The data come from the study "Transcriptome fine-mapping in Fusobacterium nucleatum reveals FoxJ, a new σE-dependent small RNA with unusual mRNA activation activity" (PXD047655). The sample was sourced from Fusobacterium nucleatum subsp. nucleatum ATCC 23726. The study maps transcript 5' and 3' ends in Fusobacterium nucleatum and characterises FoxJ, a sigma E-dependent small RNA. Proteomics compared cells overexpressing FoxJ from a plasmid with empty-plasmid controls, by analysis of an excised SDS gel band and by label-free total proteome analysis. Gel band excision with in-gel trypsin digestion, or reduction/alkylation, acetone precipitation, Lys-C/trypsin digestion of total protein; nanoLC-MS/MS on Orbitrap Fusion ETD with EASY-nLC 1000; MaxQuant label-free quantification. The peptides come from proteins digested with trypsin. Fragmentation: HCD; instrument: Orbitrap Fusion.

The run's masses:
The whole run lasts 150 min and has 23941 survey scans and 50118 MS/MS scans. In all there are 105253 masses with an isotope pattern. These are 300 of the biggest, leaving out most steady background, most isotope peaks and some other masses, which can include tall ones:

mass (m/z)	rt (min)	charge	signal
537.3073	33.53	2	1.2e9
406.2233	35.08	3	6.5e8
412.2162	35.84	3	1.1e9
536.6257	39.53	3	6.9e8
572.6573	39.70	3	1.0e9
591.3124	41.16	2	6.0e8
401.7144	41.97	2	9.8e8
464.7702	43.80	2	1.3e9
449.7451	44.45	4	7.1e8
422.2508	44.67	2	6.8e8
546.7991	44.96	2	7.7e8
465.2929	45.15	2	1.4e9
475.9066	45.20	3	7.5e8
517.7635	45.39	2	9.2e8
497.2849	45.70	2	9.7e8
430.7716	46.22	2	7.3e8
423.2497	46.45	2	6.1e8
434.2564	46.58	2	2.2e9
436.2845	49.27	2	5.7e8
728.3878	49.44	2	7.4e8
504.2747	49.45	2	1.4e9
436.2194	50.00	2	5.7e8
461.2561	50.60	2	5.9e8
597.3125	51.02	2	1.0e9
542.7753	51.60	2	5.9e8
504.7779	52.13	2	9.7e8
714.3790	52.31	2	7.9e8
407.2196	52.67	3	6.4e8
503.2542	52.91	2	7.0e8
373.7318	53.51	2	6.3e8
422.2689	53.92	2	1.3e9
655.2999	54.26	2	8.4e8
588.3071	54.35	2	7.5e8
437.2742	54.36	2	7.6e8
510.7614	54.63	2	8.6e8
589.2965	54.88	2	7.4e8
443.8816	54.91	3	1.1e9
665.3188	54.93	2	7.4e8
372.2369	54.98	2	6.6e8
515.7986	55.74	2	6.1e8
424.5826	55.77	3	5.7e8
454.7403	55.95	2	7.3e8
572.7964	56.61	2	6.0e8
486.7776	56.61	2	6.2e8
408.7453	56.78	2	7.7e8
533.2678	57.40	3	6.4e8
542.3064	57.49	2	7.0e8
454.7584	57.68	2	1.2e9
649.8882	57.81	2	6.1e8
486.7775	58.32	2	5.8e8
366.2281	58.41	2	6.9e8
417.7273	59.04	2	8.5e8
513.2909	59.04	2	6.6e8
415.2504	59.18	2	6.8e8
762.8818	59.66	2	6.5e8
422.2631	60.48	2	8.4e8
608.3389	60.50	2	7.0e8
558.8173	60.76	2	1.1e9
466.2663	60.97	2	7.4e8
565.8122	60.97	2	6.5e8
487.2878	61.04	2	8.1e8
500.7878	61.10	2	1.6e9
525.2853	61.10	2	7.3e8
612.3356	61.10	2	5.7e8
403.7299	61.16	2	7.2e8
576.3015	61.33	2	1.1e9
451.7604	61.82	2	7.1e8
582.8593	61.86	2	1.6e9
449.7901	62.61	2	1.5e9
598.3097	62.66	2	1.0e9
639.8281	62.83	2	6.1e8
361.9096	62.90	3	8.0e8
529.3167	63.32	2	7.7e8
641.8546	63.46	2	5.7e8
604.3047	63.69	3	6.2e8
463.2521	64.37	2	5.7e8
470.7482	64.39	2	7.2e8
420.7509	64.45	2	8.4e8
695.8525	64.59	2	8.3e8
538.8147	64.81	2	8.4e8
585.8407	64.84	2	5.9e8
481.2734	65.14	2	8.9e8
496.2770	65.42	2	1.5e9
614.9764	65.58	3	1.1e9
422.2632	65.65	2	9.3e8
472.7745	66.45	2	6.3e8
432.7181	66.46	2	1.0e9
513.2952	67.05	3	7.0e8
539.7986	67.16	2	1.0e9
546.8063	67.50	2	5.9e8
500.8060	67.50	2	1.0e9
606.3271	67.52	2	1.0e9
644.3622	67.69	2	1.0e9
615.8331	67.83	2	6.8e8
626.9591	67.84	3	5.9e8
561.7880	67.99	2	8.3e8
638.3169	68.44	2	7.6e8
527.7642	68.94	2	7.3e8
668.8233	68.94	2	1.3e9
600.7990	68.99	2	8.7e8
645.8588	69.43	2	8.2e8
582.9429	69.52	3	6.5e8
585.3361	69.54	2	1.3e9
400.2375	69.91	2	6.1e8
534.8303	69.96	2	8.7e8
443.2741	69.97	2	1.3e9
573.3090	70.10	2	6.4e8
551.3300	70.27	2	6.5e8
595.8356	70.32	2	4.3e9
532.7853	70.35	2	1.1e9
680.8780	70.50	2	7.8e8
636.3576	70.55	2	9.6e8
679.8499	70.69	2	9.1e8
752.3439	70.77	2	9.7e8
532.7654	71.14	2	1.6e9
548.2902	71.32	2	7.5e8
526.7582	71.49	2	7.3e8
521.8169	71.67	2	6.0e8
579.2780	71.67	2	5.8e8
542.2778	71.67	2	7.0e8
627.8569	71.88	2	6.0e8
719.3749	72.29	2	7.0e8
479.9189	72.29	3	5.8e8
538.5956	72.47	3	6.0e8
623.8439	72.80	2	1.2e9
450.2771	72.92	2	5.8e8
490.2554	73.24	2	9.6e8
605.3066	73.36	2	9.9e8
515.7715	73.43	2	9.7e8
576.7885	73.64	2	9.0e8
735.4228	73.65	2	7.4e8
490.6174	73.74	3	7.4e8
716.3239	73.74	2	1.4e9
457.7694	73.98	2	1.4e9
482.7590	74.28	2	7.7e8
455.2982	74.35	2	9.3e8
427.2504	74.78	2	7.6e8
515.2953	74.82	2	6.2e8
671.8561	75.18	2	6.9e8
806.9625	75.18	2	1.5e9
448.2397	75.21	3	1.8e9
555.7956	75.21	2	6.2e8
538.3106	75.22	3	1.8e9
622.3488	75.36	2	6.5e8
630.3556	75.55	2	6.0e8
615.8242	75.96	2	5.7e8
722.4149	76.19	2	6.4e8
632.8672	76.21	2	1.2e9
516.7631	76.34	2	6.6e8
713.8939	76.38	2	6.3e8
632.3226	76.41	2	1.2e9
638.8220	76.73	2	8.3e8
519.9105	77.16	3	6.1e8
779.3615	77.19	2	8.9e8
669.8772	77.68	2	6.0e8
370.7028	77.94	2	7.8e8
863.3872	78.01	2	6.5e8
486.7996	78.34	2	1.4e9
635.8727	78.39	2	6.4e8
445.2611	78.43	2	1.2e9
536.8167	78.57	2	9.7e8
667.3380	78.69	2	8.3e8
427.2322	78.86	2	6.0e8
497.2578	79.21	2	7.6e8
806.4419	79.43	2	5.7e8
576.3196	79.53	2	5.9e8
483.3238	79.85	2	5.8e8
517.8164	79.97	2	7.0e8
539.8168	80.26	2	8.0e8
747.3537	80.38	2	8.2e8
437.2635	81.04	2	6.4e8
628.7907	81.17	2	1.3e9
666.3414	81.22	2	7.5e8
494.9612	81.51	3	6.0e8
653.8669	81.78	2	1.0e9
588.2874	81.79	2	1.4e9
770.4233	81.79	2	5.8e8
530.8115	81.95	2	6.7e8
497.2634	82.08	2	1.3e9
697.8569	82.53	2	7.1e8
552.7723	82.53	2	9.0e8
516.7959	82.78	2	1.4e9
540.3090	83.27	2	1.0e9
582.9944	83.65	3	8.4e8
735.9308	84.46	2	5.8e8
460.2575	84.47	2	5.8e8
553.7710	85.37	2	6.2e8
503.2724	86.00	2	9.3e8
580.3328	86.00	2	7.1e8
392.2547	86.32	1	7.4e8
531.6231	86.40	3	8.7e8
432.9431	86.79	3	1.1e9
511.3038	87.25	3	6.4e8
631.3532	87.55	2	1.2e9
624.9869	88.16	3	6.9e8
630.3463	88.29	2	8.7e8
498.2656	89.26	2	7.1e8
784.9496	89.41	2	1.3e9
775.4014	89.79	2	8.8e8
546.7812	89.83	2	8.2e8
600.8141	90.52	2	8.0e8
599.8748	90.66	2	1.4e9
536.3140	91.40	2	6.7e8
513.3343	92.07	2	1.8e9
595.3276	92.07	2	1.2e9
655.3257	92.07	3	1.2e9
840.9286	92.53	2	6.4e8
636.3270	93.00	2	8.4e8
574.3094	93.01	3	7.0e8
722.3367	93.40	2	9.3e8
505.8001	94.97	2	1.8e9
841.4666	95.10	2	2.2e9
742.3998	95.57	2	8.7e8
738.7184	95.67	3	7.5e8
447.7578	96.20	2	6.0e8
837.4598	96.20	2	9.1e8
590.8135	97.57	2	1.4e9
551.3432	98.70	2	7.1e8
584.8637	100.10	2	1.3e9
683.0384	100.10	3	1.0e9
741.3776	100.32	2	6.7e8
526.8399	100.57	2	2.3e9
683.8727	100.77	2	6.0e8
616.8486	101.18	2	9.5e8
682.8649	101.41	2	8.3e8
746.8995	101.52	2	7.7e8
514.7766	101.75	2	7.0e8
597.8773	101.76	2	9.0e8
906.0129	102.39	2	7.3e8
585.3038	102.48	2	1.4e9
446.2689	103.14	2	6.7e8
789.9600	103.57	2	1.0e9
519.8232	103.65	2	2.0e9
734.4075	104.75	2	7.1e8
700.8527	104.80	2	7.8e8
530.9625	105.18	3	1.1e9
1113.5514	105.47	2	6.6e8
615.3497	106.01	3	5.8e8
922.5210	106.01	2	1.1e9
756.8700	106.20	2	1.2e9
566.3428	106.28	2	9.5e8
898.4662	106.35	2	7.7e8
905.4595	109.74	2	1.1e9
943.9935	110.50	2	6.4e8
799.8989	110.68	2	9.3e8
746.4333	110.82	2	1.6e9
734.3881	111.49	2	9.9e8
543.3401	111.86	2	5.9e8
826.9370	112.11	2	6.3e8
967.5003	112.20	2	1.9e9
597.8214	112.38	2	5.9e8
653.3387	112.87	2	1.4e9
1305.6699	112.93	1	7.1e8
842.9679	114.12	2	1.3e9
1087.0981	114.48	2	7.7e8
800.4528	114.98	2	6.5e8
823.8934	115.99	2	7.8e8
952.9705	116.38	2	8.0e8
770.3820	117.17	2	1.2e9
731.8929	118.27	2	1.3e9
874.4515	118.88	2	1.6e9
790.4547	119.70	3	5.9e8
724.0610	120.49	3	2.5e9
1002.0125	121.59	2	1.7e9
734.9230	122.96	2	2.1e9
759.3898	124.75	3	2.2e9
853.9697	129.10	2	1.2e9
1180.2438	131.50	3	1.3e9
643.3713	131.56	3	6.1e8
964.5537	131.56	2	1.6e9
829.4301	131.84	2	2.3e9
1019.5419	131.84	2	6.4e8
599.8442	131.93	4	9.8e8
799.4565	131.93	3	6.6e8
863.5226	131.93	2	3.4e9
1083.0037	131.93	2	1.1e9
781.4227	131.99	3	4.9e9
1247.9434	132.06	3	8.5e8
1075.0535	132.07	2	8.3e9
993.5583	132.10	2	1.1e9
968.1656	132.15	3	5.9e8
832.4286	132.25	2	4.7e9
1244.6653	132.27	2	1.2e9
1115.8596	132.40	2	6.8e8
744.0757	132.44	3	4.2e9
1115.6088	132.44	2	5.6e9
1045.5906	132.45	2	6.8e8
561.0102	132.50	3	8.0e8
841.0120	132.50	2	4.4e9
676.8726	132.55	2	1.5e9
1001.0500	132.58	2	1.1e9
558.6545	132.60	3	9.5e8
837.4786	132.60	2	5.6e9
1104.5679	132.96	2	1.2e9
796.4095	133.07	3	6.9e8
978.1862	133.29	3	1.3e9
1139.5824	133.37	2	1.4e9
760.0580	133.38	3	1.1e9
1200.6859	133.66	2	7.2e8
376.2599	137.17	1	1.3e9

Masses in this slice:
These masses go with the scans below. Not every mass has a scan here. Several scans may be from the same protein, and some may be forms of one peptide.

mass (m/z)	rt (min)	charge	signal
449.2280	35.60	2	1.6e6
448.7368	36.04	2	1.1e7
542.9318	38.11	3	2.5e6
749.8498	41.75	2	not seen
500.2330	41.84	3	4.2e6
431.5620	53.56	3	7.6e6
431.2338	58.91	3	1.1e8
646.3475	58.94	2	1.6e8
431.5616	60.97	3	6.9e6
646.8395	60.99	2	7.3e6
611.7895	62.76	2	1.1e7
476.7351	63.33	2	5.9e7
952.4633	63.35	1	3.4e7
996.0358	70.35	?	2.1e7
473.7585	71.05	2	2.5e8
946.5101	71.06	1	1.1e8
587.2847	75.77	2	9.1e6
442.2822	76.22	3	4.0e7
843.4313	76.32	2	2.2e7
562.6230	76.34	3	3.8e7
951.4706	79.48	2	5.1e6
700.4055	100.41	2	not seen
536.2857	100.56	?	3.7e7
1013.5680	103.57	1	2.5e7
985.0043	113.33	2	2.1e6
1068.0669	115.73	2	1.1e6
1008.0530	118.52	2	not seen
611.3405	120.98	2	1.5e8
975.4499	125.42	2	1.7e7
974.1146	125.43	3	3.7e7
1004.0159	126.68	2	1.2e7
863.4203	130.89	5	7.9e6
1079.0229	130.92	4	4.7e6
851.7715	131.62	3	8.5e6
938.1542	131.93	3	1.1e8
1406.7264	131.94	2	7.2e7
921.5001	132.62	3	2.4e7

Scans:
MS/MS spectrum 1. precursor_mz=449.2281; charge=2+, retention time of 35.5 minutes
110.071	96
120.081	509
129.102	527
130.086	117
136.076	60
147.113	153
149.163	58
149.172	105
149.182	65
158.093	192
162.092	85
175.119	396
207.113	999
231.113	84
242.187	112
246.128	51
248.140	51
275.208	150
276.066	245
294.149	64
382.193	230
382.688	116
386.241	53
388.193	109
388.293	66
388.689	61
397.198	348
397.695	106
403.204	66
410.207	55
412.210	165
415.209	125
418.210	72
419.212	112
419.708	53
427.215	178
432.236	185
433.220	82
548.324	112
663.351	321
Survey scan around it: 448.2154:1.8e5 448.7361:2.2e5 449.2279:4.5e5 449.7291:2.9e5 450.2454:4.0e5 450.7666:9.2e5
Assignments: y1 at 147.113 | y2 at 275.208 | y3 at 388.293 | y4 at 548.324 | y5 at 663.351 | y1-H2O at 129.102 | y1-NH3 at 130.086 | y6-NH3++ at 397.198 | a2 at 207.113 | LK internal at 242.187 | N[+0.9840]C[+57.0215] internal at 276.066 | Imm-F at 120.081
Plausible peptides:
- SFN[+0.9840]C[+57.0215]LKK	very strong, 99%
Protein: DNA-directed RNA polymerase subunit alpha (rpoA, Q8RE44)

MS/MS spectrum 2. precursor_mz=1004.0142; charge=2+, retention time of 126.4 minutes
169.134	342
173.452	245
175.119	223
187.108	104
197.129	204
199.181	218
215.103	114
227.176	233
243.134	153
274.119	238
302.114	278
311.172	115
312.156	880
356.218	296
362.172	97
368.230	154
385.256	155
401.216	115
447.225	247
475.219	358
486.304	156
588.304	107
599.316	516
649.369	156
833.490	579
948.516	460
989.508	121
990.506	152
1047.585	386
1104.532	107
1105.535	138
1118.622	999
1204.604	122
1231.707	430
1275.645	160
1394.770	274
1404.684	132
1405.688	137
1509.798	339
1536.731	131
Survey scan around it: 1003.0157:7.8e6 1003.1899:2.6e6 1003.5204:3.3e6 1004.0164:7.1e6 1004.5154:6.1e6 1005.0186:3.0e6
Assignments: y1 at 175.119 | y3 at 385.256 | y4 at 486.304 | y5 at 649.369 | y7 at 833.490 | y8 at 948.516 | y9 at 1047.585 | y10 at 1118.622 | y11 at 1231.707 | y12 at 1394.770 | y13 at 1509.798 | b2 at 302.114 | y3-NH3 at 368.230 | a2 at 274.119 | PV-CO internal at 169.134 | VD-CO internal at 187.108 | PV internal at 197.129 | VD internal at 215.103 | PVD internal at 312.156 | YTP internal at 362.172 | PVDY internal at 475.219 | PVDYI internal at 588.304
Plausible peptides:
- DWPVDYIAVDAIYTPIR	very strong, 99%
Protein: DNA-directed RNA polymerase subunit alpha (rpoA, Q8RE44)

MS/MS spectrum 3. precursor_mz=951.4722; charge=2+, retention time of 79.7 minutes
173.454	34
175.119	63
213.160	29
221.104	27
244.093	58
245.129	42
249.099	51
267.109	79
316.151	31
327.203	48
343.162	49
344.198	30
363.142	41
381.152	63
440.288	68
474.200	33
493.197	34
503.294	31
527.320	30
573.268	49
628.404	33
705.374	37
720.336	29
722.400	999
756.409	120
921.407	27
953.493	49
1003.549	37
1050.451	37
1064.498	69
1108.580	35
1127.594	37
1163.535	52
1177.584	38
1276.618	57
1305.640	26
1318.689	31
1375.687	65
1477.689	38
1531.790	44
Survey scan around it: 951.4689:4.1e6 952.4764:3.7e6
Assignments: y1 at 175.119 | y7 at 921.407 | y8 at 1050.451 | y9 at 1163.535 | y10 at 1276.618 | y11 at 1375.687 | y13 at 1531.790 | y9-H2O++ at 573.268
Plausible peptides:
- GNQAGVVILEENENYPR	strong, 90%
Protein: Phenazine biosynthesis protein, PhzF family (phzF, D5RB85)
Looks chimeric with: IVNVGDGAISANSSDAVTGR, 2+, precursor 951.98. Ions: b2 at 213.160 | b3 at 327.203 | y5 at 503.294 | y11 at 1064.498 | y12 at 1177.584 | y14 at 1305.640 | y16 at 1477.689

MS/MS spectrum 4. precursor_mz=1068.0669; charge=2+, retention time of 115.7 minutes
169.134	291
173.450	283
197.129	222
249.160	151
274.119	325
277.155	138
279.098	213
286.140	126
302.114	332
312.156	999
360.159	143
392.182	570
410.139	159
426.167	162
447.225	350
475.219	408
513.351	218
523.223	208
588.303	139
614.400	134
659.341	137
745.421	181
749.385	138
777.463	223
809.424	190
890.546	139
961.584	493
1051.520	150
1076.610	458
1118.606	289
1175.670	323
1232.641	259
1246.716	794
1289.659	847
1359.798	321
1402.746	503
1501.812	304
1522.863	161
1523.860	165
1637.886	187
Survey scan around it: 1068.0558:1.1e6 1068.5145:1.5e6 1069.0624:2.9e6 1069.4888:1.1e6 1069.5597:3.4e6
Relative to scan 2, the neutral mass is about 128.11 Da heavier. Recurring here: that scan's b2. Moved by the same mass: that scan's y3 to 513.351 (y4 here), y4 to 614.400 (y5 here), y5 to 777.463 (y6 here), y7 to 961.584 (y8 here), y8 to 1076.610 (y9 here).
Assignments: y4 at 513.351 | y5 at 614.400 | y6 at 777.463 | y7 at 890.546 | y8 at 961.584 | y9 at 1076.610 | y10 at 1175.670 | y11 at 1246.716 | y12 at 1359.798 | y13 at 1522.863 | y14 at 1637.886 | b2 at 302.114 | a2 at 274.119 | AVD internal at 286.140 | PVD internal at 312.156 | PVDY internal at 475.219 | PVDYI internal at 588.303 | PVDYIA internal at 659.341 | y13 M+1 at 1523.860
Plausible peptides:
- DWPVDYIAVDAIYTPIRK	very strong, 99%
Protein: DNA-directed RNA polymerase subunit alpha (rpoA, Q8RE44)
Looks chimeric with: IYDMIVIGGGPAGLSAGIYGGR, 2+, precursor 1069.06. Ions: b2 at 277.155 | b3 at 392.182 | b4 at 523.223 | y14 at 1232.641 | y15 at 1289.659 | y16 at 1402.746 | y17 at 1501.812

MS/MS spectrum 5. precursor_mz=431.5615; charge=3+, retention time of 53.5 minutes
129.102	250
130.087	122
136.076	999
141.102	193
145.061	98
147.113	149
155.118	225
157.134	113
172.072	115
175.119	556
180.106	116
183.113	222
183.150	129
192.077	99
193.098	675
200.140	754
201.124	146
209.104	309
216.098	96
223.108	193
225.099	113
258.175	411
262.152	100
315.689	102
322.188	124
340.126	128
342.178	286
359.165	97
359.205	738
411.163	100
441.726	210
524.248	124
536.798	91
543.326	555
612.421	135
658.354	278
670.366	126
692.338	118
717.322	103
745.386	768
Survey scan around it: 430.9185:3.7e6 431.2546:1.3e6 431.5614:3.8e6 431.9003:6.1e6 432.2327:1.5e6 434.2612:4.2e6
Assignments: y1 at 175.119 | y4++ at 258.175 | y5++ at 315.689 | y10++ at 536.798 | y6-NH3 at 670.366 | a2 at 193.098 | Imm-Y at 136.076
Plausible peptides:
- GYGNTLGN[+0.9840]ALRR	weak, 60%
Protein: DNA-directed RNA polymerase subunit alpha (rpoA, Q8RE44), if the peptide is right

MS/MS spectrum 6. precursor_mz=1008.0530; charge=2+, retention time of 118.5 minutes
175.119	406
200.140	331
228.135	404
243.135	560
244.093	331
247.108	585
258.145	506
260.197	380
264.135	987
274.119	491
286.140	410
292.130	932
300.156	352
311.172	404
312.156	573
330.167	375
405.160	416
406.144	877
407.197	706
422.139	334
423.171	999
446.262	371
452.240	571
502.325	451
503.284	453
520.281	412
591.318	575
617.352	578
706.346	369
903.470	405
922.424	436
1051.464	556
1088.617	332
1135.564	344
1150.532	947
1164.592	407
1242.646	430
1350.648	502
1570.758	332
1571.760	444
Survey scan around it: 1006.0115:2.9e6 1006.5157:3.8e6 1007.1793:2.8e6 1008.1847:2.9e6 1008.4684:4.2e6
Assignments: y2 at 260.197 | y4 at 502.325 | y5 at 617.352 | y10 at 1088.617
Plausible peptides:
- AGIEEVSQLASLSLN[+0.9840]ELLK	weak, 55%
Protein: DNA-directed RNA polymerase subunit alpha (rpoA, Q8RE44), if the peptide is right

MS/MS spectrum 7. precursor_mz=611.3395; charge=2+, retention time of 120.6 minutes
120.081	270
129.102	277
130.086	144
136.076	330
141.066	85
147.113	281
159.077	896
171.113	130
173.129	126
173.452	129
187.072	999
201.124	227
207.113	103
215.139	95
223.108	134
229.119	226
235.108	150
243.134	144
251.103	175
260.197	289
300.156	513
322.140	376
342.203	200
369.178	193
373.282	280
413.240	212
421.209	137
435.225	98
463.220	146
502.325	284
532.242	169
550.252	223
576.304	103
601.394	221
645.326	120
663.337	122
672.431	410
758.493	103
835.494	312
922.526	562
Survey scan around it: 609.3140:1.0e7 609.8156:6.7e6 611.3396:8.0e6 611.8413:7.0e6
Assignments: y1 at 147.113 | y2 at 260.197 | y3 at 373.282 | y4 at 502.325 | y5 at 601.394 | y6 at 672.431 | y7 at 835.494 | y8 at 922.526 | b2 at 187.072 | b3 at 300.156 | b5 at 550.252 | y1-H2O at 129.102 | y1-NH3 at 130.086 | b4-H2O at 369.178 | b5-H2O at 532.242 | a2 at 159.077 | AV internal at 171.113 | LS-CO internal at 173.129 | LS internal at 201.124 | YA-CO internal at 207.113 | EL-CO internal at 215.139 | SY-CO internal at 223.108 | VE internal at 229.119 | YA internal at 235.108 | EL internal at 243.134 | SY internal at 251.103 | SYA internal at 322.140 | VEL internal at 342.203 | AVEL internal at 413.240 | SYAV internal at 421.209 | ALSY internal at 435.225 | YAVE internal at 463.220 | Imm-Y at 136.076
Plausible peptides:
- DALSYAVELLK	weak, 50%
- DAISYAVELLK	weak, 50%
Leucine and isoleucine cannot be told apart here.
Protein: DNA-directed RNA polymerase subunit alpha (rpoA, Q8RE44)

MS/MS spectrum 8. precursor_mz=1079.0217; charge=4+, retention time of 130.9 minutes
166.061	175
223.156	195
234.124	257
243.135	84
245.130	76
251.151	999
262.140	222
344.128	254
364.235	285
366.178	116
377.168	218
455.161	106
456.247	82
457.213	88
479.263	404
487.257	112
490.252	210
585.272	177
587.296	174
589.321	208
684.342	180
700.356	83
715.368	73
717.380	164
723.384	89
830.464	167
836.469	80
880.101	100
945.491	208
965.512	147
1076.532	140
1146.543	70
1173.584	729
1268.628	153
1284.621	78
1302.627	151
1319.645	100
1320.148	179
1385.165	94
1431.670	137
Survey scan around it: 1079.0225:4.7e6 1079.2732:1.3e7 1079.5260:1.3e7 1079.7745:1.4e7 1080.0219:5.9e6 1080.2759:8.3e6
Assignments: y2 at 262.140 | y3 at 377.168 | y4 at 490.252 | y5 at 589.321 | y6 at 717.380 | y7 at 830.464 | y8 at 945.491 | y9 at 1076.532 | y10 at 1173.584 | y10++ at 587.296 | y11 at 1302.627 | y12 at 1431.670 | b2 at 251.151 | b3 at 364.235 | b4 at 479.263 | b6 at 723.384 | b7 at 836.469 | b8 at 965.512 | b22++ at 1319.645 | b22+++ at 880.101 | b23++ at 1385.165 | y6-NH3 at 700.356 | y11-H2O at 1284.621 | a2 at 223.156 | LE internal at 243.135 | PF internal at 245.130 | PMD internal at 344.128 | HLD internal at 366.178 | DIQV internal at 456.247 | PMDI internal at 457.213 | PFLE internal at 487.257 | PMDIQ internal at 585.272 | PMDIQV internal at 684.342 | b22++ M+1 at 1320.148
Plausible peptides:
- LHLDPFLEIGNKM[+15.9949]ENLRDDIEEMIEEPMDIQVIDDK	strong, 90%
- LHLDPFLEIGNKMENLRDDIEEM[+15.9949]IEEPMDIQVIDDK	very weak, 5%
These differ only in where the modification sits.
Protein: DNA-directed RNA polymerase subunit alpha (rpoA, Q8RE44)

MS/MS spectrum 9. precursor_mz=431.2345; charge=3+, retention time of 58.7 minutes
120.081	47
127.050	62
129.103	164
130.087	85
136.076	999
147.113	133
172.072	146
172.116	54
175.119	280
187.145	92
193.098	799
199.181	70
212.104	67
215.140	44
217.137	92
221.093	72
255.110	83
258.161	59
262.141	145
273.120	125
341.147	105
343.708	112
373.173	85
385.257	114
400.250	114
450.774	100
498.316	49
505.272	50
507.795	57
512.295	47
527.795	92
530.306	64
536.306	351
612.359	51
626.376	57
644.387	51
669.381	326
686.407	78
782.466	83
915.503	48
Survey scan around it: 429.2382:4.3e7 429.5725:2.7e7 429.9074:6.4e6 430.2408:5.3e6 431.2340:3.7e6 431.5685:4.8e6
Assignments: y1 at 175.119 | y6 at 686.407 | y6++ at 343.708 | y7++ at 400.250 | y8++ at 450.774 | y9++ at 507.795 | y10++ at 536.306 | b2 at 221.093 | y4-NH3 at 498.316 | y5-NH3 at 612.359 | y6-NH3 at 669.381 | y7-NH3 at 782.466 | y10-NH3++ at 527.795 | a2 at 193.098 | GN internal at 172.072 | TL-CO internal at 187.145 | TL internal at 215.140 | GNT-H2O internal at 255.110 | GNT internal at 273.120 | Imm-Y at 136.076
Plausible peptides:
- GYGNTLGNALRR	very strong, 99%
Protein: DNA-directed RNA polymerase subunit alpha (rpoA, Q8RE44)

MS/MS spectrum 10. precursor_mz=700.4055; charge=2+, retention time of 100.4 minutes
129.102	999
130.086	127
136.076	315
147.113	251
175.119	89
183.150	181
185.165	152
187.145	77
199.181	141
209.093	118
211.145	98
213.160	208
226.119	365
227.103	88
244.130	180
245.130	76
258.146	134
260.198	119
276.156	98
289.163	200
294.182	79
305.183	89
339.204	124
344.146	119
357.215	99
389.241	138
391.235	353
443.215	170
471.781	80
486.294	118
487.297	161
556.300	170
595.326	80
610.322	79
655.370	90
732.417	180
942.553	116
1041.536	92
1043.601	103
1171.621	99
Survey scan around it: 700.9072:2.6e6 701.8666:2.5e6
Assignments: y1 at 147.113 | y2 at 276.156 | y3 at 389.241 | y9 at 1043.601 | b2 at 244.130 | b3 at 357.215 | y1-H2O at 129.102 | y1-NH3 at 130.086 | y2-H2O at 258.146 | b2-H2O at 226.119 | b2-NH3 at 227.103 | b3-H2O at 339.204 | IDD internal at 344.146 | DDIV internal at 443.215
Plausible peptides:
- DKIDDIVLVIEK	strong, 90%
Protein: Uncharacterized protein (HMPREF0397_0711, D5RBX6)

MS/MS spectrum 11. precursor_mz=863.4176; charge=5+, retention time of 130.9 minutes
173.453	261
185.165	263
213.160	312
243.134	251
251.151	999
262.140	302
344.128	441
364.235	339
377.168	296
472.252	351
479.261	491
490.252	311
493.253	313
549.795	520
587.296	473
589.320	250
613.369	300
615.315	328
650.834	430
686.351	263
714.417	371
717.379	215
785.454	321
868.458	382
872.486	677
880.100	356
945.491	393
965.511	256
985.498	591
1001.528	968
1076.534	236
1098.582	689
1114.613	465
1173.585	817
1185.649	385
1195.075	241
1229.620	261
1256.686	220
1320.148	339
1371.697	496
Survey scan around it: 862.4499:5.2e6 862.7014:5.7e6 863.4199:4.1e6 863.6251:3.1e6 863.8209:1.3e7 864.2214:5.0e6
Assignments: y2 at 262.140 | y3 at 377.168 | y4 at 490.252 | y5 at 589.320 | y6 at 717.379 | y8 at 945.491 | y9 at 1076.534 | y10 at 1173.585 | y10++ at 587.296 | b2 at 251.151 | b3 at 364.235 | b4 at 479.261 | b8 at 965.511 | PMD internal at 344.128
Plausible peptides:
- LHLDPFLEIGNKMENLRDDIEEM[+15.9949]IEEPMDIQVIDDK	weak, 45%
- LHLDPFLEIGNKM[+15.9949]ENLRDDIEEMIEEPMDIQVIDDK	weak, 45%
These differ only in where the modification sits.
Protein: DNA-directed RNA polymerase subunit alpha (rpoA, Q8RE44)

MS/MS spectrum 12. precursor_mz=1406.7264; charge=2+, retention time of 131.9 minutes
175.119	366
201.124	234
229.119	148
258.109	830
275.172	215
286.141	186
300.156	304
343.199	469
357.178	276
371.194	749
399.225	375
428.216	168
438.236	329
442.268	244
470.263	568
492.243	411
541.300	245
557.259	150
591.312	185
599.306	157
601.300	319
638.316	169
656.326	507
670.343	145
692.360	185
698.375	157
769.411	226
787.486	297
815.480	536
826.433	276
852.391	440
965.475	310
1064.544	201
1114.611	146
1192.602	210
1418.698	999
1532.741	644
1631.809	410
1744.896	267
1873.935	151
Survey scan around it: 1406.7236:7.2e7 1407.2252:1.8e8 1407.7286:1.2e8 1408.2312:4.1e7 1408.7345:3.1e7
Assignments: y1 at 175.119 | y4 at 492.243 | y5 at 591.312 | y6 at 692.360 | y7 at 852.391 | y8 at 965.475 | y9 at 1064.544 | y10 at 1192.602 | y12 at 1418.698 | y13 at 1532.741 | y14 at 1631.809 | y15 at 1744.896 | y16 at 1873.935 | b3 at 258.109 | b4 at 371.194 | b5 at 470.263 | b6 at 541.300 | b7 at 656.326 | b8 at 769.411 | b9 at 826.433 | b7-H2O at 638.316 | a4 at 343.199 | a5 at 442.268 | TV internal at 201.124 | DI internal at 229.119 | VAD internal at 286.141 | ADI internal at 300.156 | EQV internal at 357.178 | ADIV internal at 399.225
Plausible peptides:
- AADIVADIGLEIVNPEQVIC[+57.0215]TVTTDR	very strong, 99%
Protein: DNA-directed RNA polymerase subunit alpha (rpoA, Q8RE44)

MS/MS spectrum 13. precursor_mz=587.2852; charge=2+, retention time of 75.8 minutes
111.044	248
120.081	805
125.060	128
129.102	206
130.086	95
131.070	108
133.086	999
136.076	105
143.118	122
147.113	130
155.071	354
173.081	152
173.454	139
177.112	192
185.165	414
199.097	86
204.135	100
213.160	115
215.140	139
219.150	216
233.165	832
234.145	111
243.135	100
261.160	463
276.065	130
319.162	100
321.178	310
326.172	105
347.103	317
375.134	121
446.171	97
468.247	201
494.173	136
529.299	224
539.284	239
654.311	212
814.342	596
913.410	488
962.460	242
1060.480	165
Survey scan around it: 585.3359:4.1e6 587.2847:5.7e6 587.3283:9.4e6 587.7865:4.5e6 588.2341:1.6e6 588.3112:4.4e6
Assignments: y1 at 147.113 | y2 at 234.145 | y3 at 321.178 | y4 at 468.247 | y5 at 539.284 | y6 at 654.311 | y7 at 814.342 | y8 at 913.410 | y9 at 1060.480 | b2 at 261.160 | y1-H2O at 129.102 | y1-NH3 at 130.086 | a2 at 233.165 | C[+57.0215]D internal at 276.065 | C[+57.0215]DA internal at 347.103 | VC[+57.0215]D internal at 375.134 | VC[+57.0215]DA internal at 446.171 | C[+57.0215]DAF internal at 494.173 | Imm-F at 120.081
Plausible peptides:
- IFVC[+57.0215]DAFSSK	very strong, 99%
Protein: Phenazine biosynthesis protein, PhzF family (phzF, D5RB85)

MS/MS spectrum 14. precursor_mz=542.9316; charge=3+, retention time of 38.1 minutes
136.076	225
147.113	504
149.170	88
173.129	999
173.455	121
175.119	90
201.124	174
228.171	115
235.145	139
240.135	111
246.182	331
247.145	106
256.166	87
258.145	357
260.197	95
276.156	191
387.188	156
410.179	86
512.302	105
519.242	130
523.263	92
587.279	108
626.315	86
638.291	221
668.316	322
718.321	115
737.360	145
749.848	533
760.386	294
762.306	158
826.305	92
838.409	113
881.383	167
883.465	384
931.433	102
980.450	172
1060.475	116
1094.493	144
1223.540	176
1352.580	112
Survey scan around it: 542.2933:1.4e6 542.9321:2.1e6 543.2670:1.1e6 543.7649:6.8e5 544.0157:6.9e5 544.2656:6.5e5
Assignments: y1 at 147.113 | y2 at 276.156 | y4 at 519.242 | y11++ at 668.316 | y12++ at 749.848 | y2-H2O at 258.145 | y3-H2O at 387.188 | Imm-Y at 136.076
Plausible peptides:
- KYVSREDMVNEEK	strong, 90%
Protein: Uncharacterized protein (HMPREF0397_0711, D5RBX6)

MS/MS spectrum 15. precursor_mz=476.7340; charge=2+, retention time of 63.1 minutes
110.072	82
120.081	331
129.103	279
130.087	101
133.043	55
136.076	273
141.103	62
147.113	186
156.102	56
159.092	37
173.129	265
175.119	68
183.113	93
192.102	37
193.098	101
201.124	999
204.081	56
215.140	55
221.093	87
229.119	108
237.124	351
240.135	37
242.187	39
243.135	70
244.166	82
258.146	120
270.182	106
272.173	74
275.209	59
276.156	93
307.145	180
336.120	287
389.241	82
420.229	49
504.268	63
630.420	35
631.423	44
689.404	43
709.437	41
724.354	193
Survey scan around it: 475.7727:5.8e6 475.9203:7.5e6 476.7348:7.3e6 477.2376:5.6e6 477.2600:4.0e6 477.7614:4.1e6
Assignments: y1 at 147.113 | y2 at 276.156 | y3 at 389.241 | y4 at 504.268 | y6 at 724.354 | b2 at 229.119 | y1-H2O at 129.103 | y1-NH3 at 130.087 | a2 at 201.124 | a3 at 258.146 | GY-CO internal at 193.098 | LE-CO internal at 215.140 | GY internal at 221.093 | LE internal at 243.135 | GYD internal at 336.120 | Imm-Y at 136.076
Plausible peptides:
- DLGYDLEK	very strong, 99%
Protein: DNA-directed RNA polymerase subunit alpha (rpoA, Q8RE44)

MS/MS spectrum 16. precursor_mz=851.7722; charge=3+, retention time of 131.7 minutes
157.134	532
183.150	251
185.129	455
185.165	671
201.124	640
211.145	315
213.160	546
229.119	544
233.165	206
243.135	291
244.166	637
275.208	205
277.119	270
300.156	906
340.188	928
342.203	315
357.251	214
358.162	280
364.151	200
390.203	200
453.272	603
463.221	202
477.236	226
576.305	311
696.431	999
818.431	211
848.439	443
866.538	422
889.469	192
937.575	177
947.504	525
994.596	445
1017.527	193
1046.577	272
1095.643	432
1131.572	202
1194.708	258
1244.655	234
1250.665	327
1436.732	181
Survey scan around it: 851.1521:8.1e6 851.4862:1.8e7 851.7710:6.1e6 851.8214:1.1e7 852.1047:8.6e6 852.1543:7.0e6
Assignments: y2 at 275.208 | y7 at 848.439 | y8 at 947.504 | y9 at 1046.577 | y11 at 1250.665 | y13 at 1436.732 | b2 at 185.129 | b3 at 300.156 | a2 at 157.134 | DIE internal at 358.162 | IEF internal at 390.203
Plausible peptides:
- ALDIEFIVDTGEGFVVSEEIDKK	strong, 90%
Protein: a variant or close relative of DNA-directed RNA polymerase subunit alpha (rpoA, Q8RE44)
Looks chimeric with: IVEYALEAGANIIVTGAGLPLELPK, 3+, precursor 851.15. Ions: b2 at 213.160 | y2 at 244.166 | b3 at 342.203 | y3 at 357.251 | b5 at 576.305 | y6 at 696.431 | b7 at 818.431 | y8 at 866.538 | b8 at 889.469 | y9 at 937.575 | y10 at 994.596 | b10 at 1017.527 | y11 at 1095.643 | b11 at 1131.572 | y12 at 1194.708 | b12 at 1244.655

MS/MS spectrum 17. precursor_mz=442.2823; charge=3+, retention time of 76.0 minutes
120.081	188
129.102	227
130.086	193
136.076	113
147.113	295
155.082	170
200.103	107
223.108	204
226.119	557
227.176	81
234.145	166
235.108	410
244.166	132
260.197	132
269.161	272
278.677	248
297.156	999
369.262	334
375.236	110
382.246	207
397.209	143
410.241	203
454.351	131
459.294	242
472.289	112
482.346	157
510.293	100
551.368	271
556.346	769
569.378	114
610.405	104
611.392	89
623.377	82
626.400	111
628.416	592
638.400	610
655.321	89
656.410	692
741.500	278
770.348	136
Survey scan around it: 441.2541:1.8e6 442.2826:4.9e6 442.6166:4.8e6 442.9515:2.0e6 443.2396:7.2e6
Assignments: y1 at 147.113 | y2 at 260.197 | y5 at 459.294 | y6 at 556.346 | y6++ at 278.677 | b3 at 369.262 | b4 at 482.346 | b5 at 569.378 | b6 at 656.410 | y1-H2O at 129.102 | y1-NH3 at 130.086 | b2-NH3++ at 120.081 | b5-H2O at 551.368 | b6-H2O at 638.400 | a4 at 454.351 | a6 at 628.416 | PG internal at 155.082 | GAA internal at 200.103 | PGA internal at 226.119 | LL internal at 227.176 | PGAA internal at 297.156 | PGAAI internal at 410.241
Plausible peptides:
- RVLLSSIPGAAIK	very strong, 99%
Protein: DNA-directed RNA polymerase subunit alpha (rpoA, Q8RE44)

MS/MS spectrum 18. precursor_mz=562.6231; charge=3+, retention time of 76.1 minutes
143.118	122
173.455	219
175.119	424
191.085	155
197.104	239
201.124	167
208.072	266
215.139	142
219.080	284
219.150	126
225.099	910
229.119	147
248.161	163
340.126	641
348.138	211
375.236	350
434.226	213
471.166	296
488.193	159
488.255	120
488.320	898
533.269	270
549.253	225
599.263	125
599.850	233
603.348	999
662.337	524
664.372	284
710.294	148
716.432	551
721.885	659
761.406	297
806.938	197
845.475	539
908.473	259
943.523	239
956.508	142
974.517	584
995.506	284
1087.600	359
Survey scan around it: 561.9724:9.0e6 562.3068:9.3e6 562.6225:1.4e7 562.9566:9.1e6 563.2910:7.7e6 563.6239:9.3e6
Assignments: y1 at 175.119 | y3 at 375.236 | y4 at 488.320 | y5 at 603.348 | y6 at 716.432 | y7 at 845.475 | y8 at 974.517 | y9 at 1087.600 | b2 at 225.099 | b3 at 340.126 | b4 at 471.166 | b5 at 599.263 | y8-H2O at 956.508 | a2 at 197.104 | TV internal at 201.124 | LT internal at 215.139 | LD internal at 229.119 | DMKI internal at 488.255
Plausible peptides:
- SHDMKIEELDLTVR	very strong, 99%
Protein: DNA-directed RNA polymerase subunit alpha (rpoA, Q8RE44)

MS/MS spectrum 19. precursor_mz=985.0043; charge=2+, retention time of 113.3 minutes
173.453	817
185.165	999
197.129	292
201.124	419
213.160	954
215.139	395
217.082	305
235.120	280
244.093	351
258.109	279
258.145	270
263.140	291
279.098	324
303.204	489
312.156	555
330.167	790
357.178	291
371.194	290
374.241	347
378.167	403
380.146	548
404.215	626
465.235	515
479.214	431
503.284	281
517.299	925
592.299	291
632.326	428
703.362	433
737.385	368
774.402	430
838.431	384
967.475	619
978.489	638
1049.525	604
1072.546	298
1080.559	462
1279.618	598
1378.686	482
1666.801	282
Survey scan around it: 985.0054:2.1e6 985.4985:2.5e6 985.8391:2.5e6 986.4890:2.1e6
Assignments: y3 at 303.204 | b10 at 1072.546
Plausible peptides:
- GMRIEGVLSEFTVMDGVK isolated at M+1	weak, 45%
Protein: DNA-directed RNA polymerase subunit alpha (rpoA, Q8RE44), if the peptide is right

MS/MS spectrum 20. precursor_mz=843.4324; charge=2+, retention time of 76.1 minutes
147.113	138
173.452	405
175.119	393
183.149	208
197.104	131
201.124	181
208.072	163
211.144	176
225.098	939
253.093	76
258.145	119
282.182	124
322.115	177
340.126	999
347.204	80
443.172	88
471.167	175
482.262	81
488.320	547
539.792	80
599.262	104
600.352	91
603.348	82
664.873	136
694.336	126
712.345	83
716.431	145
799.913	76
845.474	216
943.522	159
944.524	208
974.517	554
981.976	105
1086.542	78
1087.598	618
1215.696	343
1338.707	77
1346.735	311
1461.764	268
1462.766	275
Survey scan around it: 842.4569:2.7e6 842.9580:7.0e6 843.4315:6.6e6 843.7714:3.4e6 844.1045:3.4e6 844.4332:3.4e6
The same neutral mass as scan 18, in a different charge state and at about the same time. The peaks in common include that scan's b5, y1, y4, y5, y6, y7, y8 and y9.
Assignments: y1 at 175.119 | y4 at 488.320 | y5 at 603.348 | y6 at 716.431 | y7 at 845.474 | y8 at 974.517 | y9 at 1087.598 | y10 at 1215.696 | y11 at 1346.735 | y12 at 1461.764 | y13++ at 799.913 | b2 at 225.098 | b3 at 340.126 | b4 at 471.167 | b5 at 599.262 | b6 at 712.345 | y11-H2O++ at 664.873 | b3-H2O at 322.115 | b6-H2O at 694.336 | a2 at 197.104 | a4 at 443.172 | TV internal at 201.124 | HD internal at 253.093 | y12 M+1 at 1462.766
Plausible peptides:
- SHDMKIEELDLTVR	very strong, 99%
Protein: DNA-directed RNA polymerase subunit alpha (rpoA, Q8RE44)

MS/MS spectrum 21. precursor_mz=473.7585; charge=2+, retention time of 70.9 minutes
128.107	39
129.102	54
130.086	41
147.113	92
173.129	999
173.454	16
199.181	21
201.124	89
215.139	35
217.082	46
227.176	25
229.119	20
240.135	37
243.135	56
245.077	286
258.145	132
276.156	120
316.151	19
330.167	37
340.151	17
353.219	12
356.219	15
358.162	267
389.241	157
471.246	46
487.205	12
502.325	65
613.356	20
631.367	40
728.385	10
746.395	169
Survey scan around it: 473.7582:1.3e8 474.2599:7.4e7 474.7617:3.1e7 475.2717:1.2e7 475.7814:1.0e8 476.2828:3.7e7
Assignments: y1 at 147.113 | y2 at 276.156 | y3 at 389.241 | y4 at 502.325 | y5 at 631.367 | y6 at 746.395 | b2 at 201.124 | b3 at 316.151 | y1-H2O at 129.102 | y1-NH3 at 130.086 | y2-H2O at 258.145 | y5-H2O at 613.356 | y6-H2O at 728.385 | a2 at 173.129 | IL-CO internal at 199.181 | EI-CO internal at 215.139 | DE-CO internal at 217.082 | IL internal at 227.176 | LD internal at 229.119 | EI internal at 243.135 | DE internal at 245.077 | LDE-H2O internal at 340.151 | EIL internal at 356.219 | LDE internal at 358.162 | LDEI internal at 471.246
Plausible peptides:
- SLDEILEK	very strong, 99%
Protein: DNA-directed RNA polymerase subunit alpha (rpoA, Q8RE44)

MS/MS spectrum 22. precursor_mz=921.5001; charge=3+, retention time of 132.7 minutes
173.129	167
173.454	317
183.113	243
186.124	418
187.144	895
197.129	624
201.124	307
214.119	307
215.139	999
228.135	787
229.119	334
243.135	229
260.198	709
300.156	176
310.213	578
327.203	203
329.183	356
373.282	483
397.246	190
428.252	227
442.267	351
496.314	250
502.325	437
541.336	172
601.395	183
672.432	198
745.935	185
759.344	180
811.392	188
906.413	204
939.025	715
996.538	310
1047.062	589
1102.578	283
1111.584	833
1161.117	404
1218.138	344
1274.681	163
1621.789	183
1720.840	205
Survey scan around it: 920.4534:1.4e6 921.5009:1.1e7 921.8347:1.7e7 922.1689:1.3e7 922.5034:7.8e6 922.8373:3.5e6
Assignments: y2 at 260.198 | y3 at 373.282 | y3++ at 187.144 | y4 at 502.325 | y5 at 601.395 | y6 at 672.432 | y13++ at 745.935 | y17++ at 939.025 | y18++ at 996.538 | y19++ at 1047.062 | y20++ at 1111.584 | y21++ at 1161.117 | y22++ at 1218.138 | y23++ at 1274.681 | b2 at 215.139 | b4 at 442.267 | b5 at 541.336 | y20-H2O++ at 1102.578 | b2-H2O at 197.129 | b3-H2O at 310.213 | SI-CO internal at 173.129 | SI-H2O internal at 183.113 | NV-CO internal at 186.124 | SI internal at 201.124 | NV internal at 214.119 | LN internal at 228.135 | VE internal at 229.119 | IE internal at 243.135 | DAL internal at 300.156 | LNV internal at 327.203 | TLN internal at 329.183 | TLNV internal at 428.252
Plausible peptides:
- LTLNVETDGSIEIRDALSYAVELLK	weak, 50%
- LTLNVETDGSIEIRDAISYAVELLK	weak, 50%
Leucine and isoleucine cannot be told apart here.
Protein: DNA-directed RNA polymerase subunit alpha (rpoA, Q8RE44)

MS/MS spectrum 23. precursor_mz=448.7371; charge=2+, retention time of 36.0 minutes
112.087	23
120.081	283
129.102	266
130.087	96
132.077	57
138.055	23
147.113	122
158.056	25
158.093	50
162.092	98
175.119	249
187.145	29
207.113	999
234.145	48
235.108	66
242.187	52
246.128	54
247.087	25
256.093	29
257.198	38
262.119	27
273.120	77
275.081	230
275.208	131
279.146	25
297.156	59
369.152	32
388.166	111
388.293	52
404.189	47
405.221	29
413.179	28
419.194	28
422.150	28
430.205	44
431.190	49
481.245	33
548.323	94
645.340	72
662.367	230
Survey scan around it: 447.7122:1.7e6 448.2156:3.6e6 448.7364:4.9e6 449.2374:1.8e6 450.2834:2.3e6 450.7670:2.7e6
Compared with scan 1, this peptide measures about 0.98 Da lighter. The peaks in common include that scan's y1, y2, y3 and y4. Moved by the same mass: that scan's y5 to 662.367.
Assignments: y1 at 147.113 | y2 at 275.208 | y3 at 388.293 | y4 at 548.323 | y5 at 662.367 | y6++ at 405.221 | b2 at 235.108 | y1-H2O at 129.102 | y1-NH3 at 130.087 | y2-H2O at 257.198 | y5-NH3 at 645.340 | a2 at 207.113 | LK internal at 242.187 | NC[+57.0215]-CO internal at 247.087 | FN internal at 262.119 | NC[+57.0215] internal at 275.081 | NC[+57.0215]L internal at 388.166 | FNC[+57.0215] internal at 422.150 | Imm-F at 120.081
Plausible peptides:
- SFNC[+57.0215]LKK	very strong, 99%
Protein: DNA-directed RNA polymerase subunit alpha (rpoA, Q8RE44)

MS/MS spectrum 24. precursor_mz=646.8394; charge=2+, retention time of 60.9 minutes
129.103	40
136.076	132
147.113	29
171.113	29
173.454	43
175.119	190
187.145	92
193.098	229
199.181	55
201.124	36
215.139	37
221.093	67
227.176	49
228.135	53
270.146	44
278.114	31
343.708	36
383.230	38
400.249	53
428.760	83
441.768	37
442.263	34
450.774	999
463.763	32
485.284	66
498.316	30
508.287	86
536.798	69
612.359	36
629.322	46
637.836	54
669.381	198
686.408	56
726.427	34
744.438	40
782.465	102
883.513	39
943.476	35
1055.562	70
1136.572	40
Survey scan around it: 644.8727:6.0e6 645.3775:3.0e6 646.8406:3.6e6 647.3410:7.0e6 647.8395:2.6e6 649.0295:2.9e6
Relative to scan 9, this peptide measures about 0.98 Da heavier. Shared peaks include that scan's b2, y1, y6, y6++, y7++ and y8++. Shifted by that mass, divided by the ion's charge: scan 9's y9++ to 508.287, y10++ to 536.798.
Assignments: y1 at 175.119 | y6 at 686.408 | y6++ at 343.708 | y7++ at 400.249 | y8++ at 450.774 | y9++ at 508.287 | y10++ at 536.798 | b2 at 221.093 | b3 at 278.114 | y4-NH3 at 498.316 | y5-NH3 at 612.359 | y6-NH3 at 669.381 | y7-NH3 at 782.465 | y8-NH3 at 883.513 | y8-H2O++ at 441.768 | y8-NH3++ at 442.263 | y10-NH3 at 1055.562 | a2 at 193.098 | precursor-H2O++ at 637.836 | LG internal at 171.113 | TL-CO internal at 187.145 | TL internal at 215.139 | Imm-Y at 136.076
Plausible peptides:
- GYGN[+0.9840]TLGNALRR	very strong, 99%
Protein: DNA-directed RNA polymerase subunit alpha (rpoA, Q8RE44)

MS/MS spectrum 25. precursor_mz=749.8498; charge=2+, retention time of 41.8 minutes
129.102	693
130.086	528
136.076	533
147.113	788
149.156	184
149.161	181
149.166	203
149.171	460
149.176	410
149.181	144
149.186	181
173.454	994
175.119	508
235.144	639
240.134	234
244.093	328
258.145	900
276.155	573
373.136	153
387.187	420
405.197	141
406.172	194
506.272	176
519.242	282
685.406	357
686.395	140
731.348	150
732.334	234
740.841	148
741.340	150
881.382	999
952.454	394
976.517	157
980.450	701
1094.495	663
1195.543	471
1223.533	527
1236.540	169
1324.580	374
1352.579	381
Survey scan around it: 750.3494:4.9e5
Relative to scan 14, this peptide measures about 128.09 Da lighter. Shared peaks include scan 14's y1, y2 and y4.
Assignments: y1 at 147.113 | y2 at 276.155 | y3 at 405.197 | y4 at 519.242 | b4 at 506.272 | b7 at 881.382 | b8 at 980.450 | b9 at 1094.495 | b10 at 1223.533 | b11 at 1352.579 | y1-H2O at 129.102 | y1-NH3 at 130.086 | y2-H2O at 258.145 | y3-H2O at 387.187 | b6-H2O at 732.334 | a2 at 235.144 | a8 at 952.454 | a10 at 1195.543 | a11 at 1324.580 | precursor-H2O++ at 740.841 | NE internal at 244.093 | NEE internal at 373.136 | Imm-Y at 136.076 | precursor-H2O++ M+1 at 741.340
Plausible peptides:
- YVSREDMVNEEK	very strong, 99%
Protein: Uncharacterized protein (HMPREF0397_0711, D5RBX6)

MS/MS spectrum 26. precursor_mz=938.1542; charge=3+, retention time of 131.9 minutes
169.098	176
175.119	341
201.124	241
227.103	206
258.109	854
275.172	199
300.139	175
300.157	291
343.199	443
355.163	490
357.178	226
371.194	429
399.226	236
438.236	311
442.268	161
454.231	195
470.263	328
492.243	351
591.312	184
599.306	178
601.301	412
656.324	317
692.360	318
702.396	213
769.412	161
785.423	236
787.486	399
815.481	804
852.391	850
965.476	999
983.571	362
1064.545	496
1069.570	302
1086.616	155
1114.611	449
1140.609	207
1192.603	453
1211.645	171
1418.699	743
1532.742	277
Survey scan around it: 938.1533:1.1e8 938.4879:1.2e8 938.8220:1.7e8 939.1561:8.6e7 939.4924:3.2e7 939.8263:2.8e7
Same neutral mass as scan 12, in a different charge state and at about the same time. Recurring here: that scan's y5, y6, y7, y8, y9, y10, y12 and y13.
Assignments: y1 at 175.119 | y4 at 492.243 | y5 at 591.312 | y6 at 692.360 | y7 at 852.391 | y8 at 965.476 | y9 at 1064.545 | y10 at 1192.603 | y12 at 1418.699 | y13 at 1532.742 | b3 at 258.109 | b4 at 371.194 | b5 at 470.263 | b7 at 656.324 | b8 at 769.412 | a4 at 343.199 | a5 at 442.268 | TV internal at 201.124 | PE internal at 227.103 | ADI internal at 300.157 | PEQ internal at 355.163 | EQV internal at 357.178 | ADIV internal at 399.226 | PEQV internal at 454.231
Plausible peptides:
- AADIVADIGLEIVNPEQVIC[+57.0215]TVTTDR	very strong, 99%
Protein: DNA-directed RNA polymerase subunit alpha (rpoA, Q8RE44)

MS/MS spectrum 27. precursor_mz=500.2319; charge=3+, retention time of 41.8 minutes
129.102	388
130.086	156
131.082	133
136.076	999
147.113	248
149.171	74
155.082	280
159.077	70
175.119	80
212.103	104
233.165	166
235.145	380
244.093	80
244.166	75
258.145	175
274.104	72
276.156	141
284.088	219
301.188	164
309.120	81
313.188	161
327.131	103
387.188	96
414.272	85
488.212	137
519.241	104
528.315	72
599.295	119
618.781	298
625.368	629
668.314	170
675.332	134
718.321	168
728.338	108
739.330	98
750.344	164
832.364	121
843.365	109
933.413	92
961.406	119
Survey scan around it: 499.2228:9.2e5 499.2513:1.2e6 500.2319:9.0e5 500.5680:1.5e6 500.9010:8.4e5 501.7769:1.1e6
The same neutral mass as scan 25, at another charge and at about the same time. The peaks in common include that scan's y1, y2 and y4.
Assignments: y1 at 147.113 | y2 at 276.156 | y4 at 519.241 | y10++ at 618.781 | y11++ at 668.314 | b6 at 750.344 | y1-H2O at 129.102 | y1-NH3 at 130.086 | y2-H2O at 258.145 | y3-H2O at 387.188 | y8-H2O++ at 488.212 | a2 at 235.145 | NE internal at 244.093 | Imm-Y at 136.076
Plausible peptides:
- YVSREDMVNEEK	very strong, 99%
Protein: Uncharacterized protein (HMPREF0397_0711, D5RBX6)
Looks chimeric with: EDGAPNIGPK, 2+, precursor 499.25. Ions: y2 at 244.166 | y3 at 301.188 | y4 at 414.272 | y5 at 528.315 | y6 at 625.368

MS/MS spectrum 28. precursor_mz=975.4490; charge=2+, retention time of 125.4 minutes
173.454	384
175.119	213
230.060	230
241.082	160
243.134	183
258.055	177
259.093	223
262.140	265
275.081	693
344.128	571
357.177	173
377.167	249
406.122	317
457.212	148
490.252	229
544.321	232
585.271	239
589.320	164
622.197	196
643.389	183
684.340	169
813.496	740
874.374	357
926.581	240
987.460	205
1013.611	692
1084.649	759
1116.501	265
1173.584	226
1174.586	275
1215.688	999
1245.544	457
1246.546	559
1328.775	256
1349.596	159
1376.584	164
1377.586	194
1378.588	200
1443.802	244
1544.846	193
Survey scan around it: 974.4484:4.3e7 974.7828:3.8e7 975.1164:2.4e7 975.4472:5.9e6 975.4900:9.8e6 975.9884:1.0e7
Compared with scan 8, the neutral mass is about 2363.17 Da lighter. Recurring here: that scan's y2, y3, y4, y5 and y10.
Assignments: y2 at 262.140 | y3 at 377.167 | y4 at 490.252 | y5 at 589.320 | y10 at 1173.584 | b2 at 259.093 | b2-H2O at 241.082 | y10 M+1 at 1174.586
Plausible peptides:
- EEM[+15.9949]IEEPMDIQVIDDK	strong, 85%
Protein: DNA-directed RNA polymerase subunit alpha (rpoA, Q8RE44)

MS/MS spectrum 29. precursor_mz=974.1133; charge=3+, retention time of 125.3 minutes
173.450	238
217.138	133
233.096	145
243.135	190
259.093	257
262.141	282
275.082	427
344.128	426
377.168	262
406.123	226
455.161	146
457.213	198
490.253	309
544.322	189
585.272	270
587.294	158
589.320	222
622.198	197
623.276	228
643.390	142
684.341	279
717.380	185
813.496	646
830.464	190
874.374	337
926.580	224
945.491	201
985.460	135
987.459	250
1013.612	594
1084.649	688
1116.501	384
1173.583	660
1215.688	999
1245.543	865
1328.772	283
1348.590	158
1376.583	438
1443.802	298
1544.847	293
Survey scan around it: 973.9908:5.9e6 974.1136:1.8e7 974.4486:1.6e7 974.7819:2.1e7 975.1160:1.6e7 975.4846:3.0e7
Against scan 28, this peptide measures about 970.43 Da heavier. The peaks in common include scan 28's y2, y3, y4, y5 and y10.
Assignments: y2 at 262.141 | y3 at 377.168 | y4 at 490.253 | y5 at 589.320 | y6 at 717.380 | y7 at 830.464 | y8 at 945.491 | y10 at 1173.583 | y10++ at 587.294 | b7 at 874.374 | b8 at 987.459 | b9 at 1116.501 | b10 at 1245.543 | b10++ at 623.276 | b11 at 1376.583 | a2 at 233.096 | a11 at 1348.590 | IE internal at 243.135 | EE internal at 259.093 | PMD internal at 344.128 | PMDI internal at 457.213 | PMDIQ internal at 585.272 | PMDIQV internal at 684.341
Plausible peptides:
- MENLRDDIEEMIEEPMDIQVIDDK	very strong, 99%
Protein: DNA-directed RNA polymerase subunit alpha (rpoA, Q8RE44)

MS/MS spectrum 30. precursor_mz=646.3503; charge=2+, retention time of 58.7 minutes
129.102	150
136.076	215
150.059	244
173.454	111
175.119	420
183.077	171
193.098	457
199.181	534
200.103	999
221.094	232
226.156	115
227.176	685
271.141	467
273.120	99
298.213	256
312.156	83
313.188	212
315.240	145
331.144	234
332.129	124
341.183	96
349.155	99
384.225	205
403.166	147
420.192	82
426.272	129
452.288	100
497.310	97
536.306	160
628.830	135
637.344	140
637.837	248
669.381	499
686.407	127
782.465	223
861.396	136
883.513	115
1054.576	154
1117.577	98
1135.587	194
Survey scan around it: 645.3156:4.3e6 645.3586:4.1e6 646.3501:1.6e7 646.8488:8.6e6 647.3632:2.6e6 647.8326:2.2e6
Same neutral mass as scan 9, in a different charge state and at about the same time. The peaks in common include scan 9's b2, y1, y6 and y10++.
Assignments: y1 at 175.119 | y6 at 686.407 | y10++ at 536.306 | b2 at 221.094 | b11 at 1117.577 | y6-NH3 at 669.381 | y7-NH3 at 782.465 | y8-NH3 at 883.513 | y10-NH3 at 1054.576 | a2 at 193.098 | precursor-H2O++ at 637.344 | precursor-NH3++ at 637.837 | GNT internal at 273.120 | Imm-Y at 136.076
Plausible peptides:
- GYGNTLGNALRR	strong, 90%
Protein: DNA-directed RNA polymerase subunit alpha (rpoA, Q8RE44)

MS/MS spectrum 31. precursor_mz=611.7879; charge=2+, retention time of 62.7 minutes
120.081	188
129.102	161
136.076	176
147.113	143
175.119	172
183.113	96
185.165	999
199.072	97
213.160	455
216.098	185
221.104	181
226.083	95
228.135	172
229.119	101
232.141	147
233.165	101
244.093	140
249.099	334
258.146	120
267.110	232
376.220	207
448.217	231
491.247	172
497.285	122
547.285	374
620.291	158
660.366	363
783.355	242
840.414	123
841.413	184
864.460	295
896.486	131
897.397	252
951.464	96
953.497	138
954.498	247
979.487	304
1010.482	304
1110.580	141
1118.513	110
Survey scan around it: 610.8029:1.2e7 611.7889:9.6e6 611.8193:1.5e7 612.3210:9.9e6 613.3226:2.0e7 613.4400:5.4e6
Assignments: y1 at 175.119 | y2 at 232.141 | y4 at 448.217 | y5 at 547.285 | y6 at 660.366 | y8 at 864.460 | y9 at 979.487 | b2 at 244.093 | b2-H2O at 226.083 | a2 at 216.098 | Imm-F at 120.081
Plausible peptides:
- NEDGFIVSEGR	very strong, 99%
Protein: Uncharacterized protein (HMPREF0397_0711, D5RBX6)
Looks chimeric with: LVLNYEDTQK, 2+, precursor 611.82. Ions: y1 at 147.113 | b2 at 213.160 | y3 at 376.220 | y4 at 491.247 | y5 at 620.291 | y6 at 783.355 | y7 at 897.397 | y8 at 1010.482

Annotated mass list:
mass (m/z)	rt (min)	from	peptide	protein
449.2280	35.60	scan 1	SFN[+0.9840]C[+57.0215]LKK	rpoA
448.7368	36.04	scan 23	SFNC[+57.0215]LKK	rpoA
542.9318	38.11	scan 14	KYVSREDMVNEEK	Uncharacterized protein (D5RBX6)
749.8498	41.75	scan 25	YVSREDMVNEEK	Uncharacterized protein (D5RBX6)
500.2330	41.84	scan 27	YVSREDMVNEEK	Uncharacterized protein (D5RBX6)
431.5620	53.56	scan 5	GYGNTLGN[+0.9840]ALRR (uncertain)	rpoA, if the peptide is right
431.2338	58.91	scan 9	GYGNTLGNALRR	rpoA
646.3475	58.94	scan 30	GYGNTLGNALRR	rpoA
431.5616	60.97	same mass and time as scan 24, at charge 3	GYGN[+0.9840]TLGNALRR	rpoA
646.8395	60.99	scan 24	GYGN[+0.9840]TLGNALRR	rpoA
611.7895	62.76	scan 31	NEDGFIVSEGR	Uncharacterized protein (D5RBX6)
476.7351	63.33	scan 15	DLGYDLEK	rpoA
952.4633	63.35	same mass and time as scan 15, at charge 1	DLGYDLEK	rpoA
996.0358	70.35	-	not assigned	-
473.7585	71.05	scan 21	SLDEILEK	rpoA
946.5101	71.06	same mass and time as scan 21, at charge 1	SLDEILEK	rpoA
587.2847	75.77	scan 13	IFVC[+57.0215]DAFSSK	phzF
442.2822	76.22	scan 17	RVLLSSIPGAAIK	rpoA
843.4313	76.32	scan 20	SHDMKIEELDLTVR	rpoA
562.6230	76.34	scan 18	SHDMKIEELDLTVR	rpoA
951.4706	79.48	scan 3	GNQAGVVILEENENYPR	phzF
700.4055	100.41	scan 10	DKIDDIVLVIEK	Uncharacterized protein (D5RBX6)
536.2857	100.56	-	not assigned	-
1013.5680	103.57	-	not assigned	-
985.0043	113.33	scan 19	GMRIEGVLSEFTVMDGVK isolated at M+1 (only a guess)	rpoA, if the peptide is right
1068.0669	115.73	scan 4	DWPVDYIAVDAIYTPIRK	rpoA
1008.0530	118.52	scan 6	AGIEEVSQLASLSLN[+0.9840]ELLK (uncertain)	rpoA, if the peptide is right
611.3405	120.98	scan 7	DALSYAVELLK (I or L uncertain)	rpoA
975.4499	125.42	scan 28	EEM[+15.9949]IEEPMDIQVIDDK	rpoA
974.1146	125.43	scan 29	MENLRDDIEEMIEEPMDIQVIDDK	rpoA
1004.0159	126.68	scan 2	DWPVDYIAVDAIYTPIR	rpoA
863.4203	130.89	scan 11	LHLDPFLEIGNKMENLRDDIEEM[+15.9949]IEEPMDIQVIDDK (site uncertain)	rpoA
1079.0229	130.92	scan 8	LHLDPFLEIGNKM[+15.9949]ENLRDDIEEMIEEPMDIQVIDDK (site uncertain)	rpoA
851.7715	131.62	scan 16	ALDIEFIVDTGEGFVVSEEIDKK	a variant or close relative of rpoA
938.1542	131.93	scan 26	AADIVADIGLEIVNPEQVIC[+57.0215]TVTTDR	rpoA
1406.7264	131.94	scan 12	AADIVADIGLEIVNPEQVIC[+57.0215]TVTTDR	rpoA
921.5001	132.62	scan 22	LTLNVETDGSIEIRDALSYAVELLK (I or L uncertain)	rpoA

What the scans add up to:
- Scans 1, 2, 4, 7, 8, 9, 11, 12, 15, 16, 17, 18, 20, 21, 22, 23, 24, 26, 28, 29 and 30: 15 peptides of DNA-directed RNA polymerase subunit alpha (rpoA, Q8RE44) or of its close relatives. Scans 5, 6 and 19 may belong here too.
- Scans 3 and 13: 2 peptides of Phenazine biosynthesis protein, PhzF family (phzF, D5RB85). These scans cover residues 10-19 and 23-39 of its 293 residues.
- Scans 10, 14, 25, 27 and 31: 4 peptides of Uncharacterized protein (HMPREF0397_0711, D5RBX6). These scans cover residues 53-64, 107-117 and 204-216 of its 255 residues.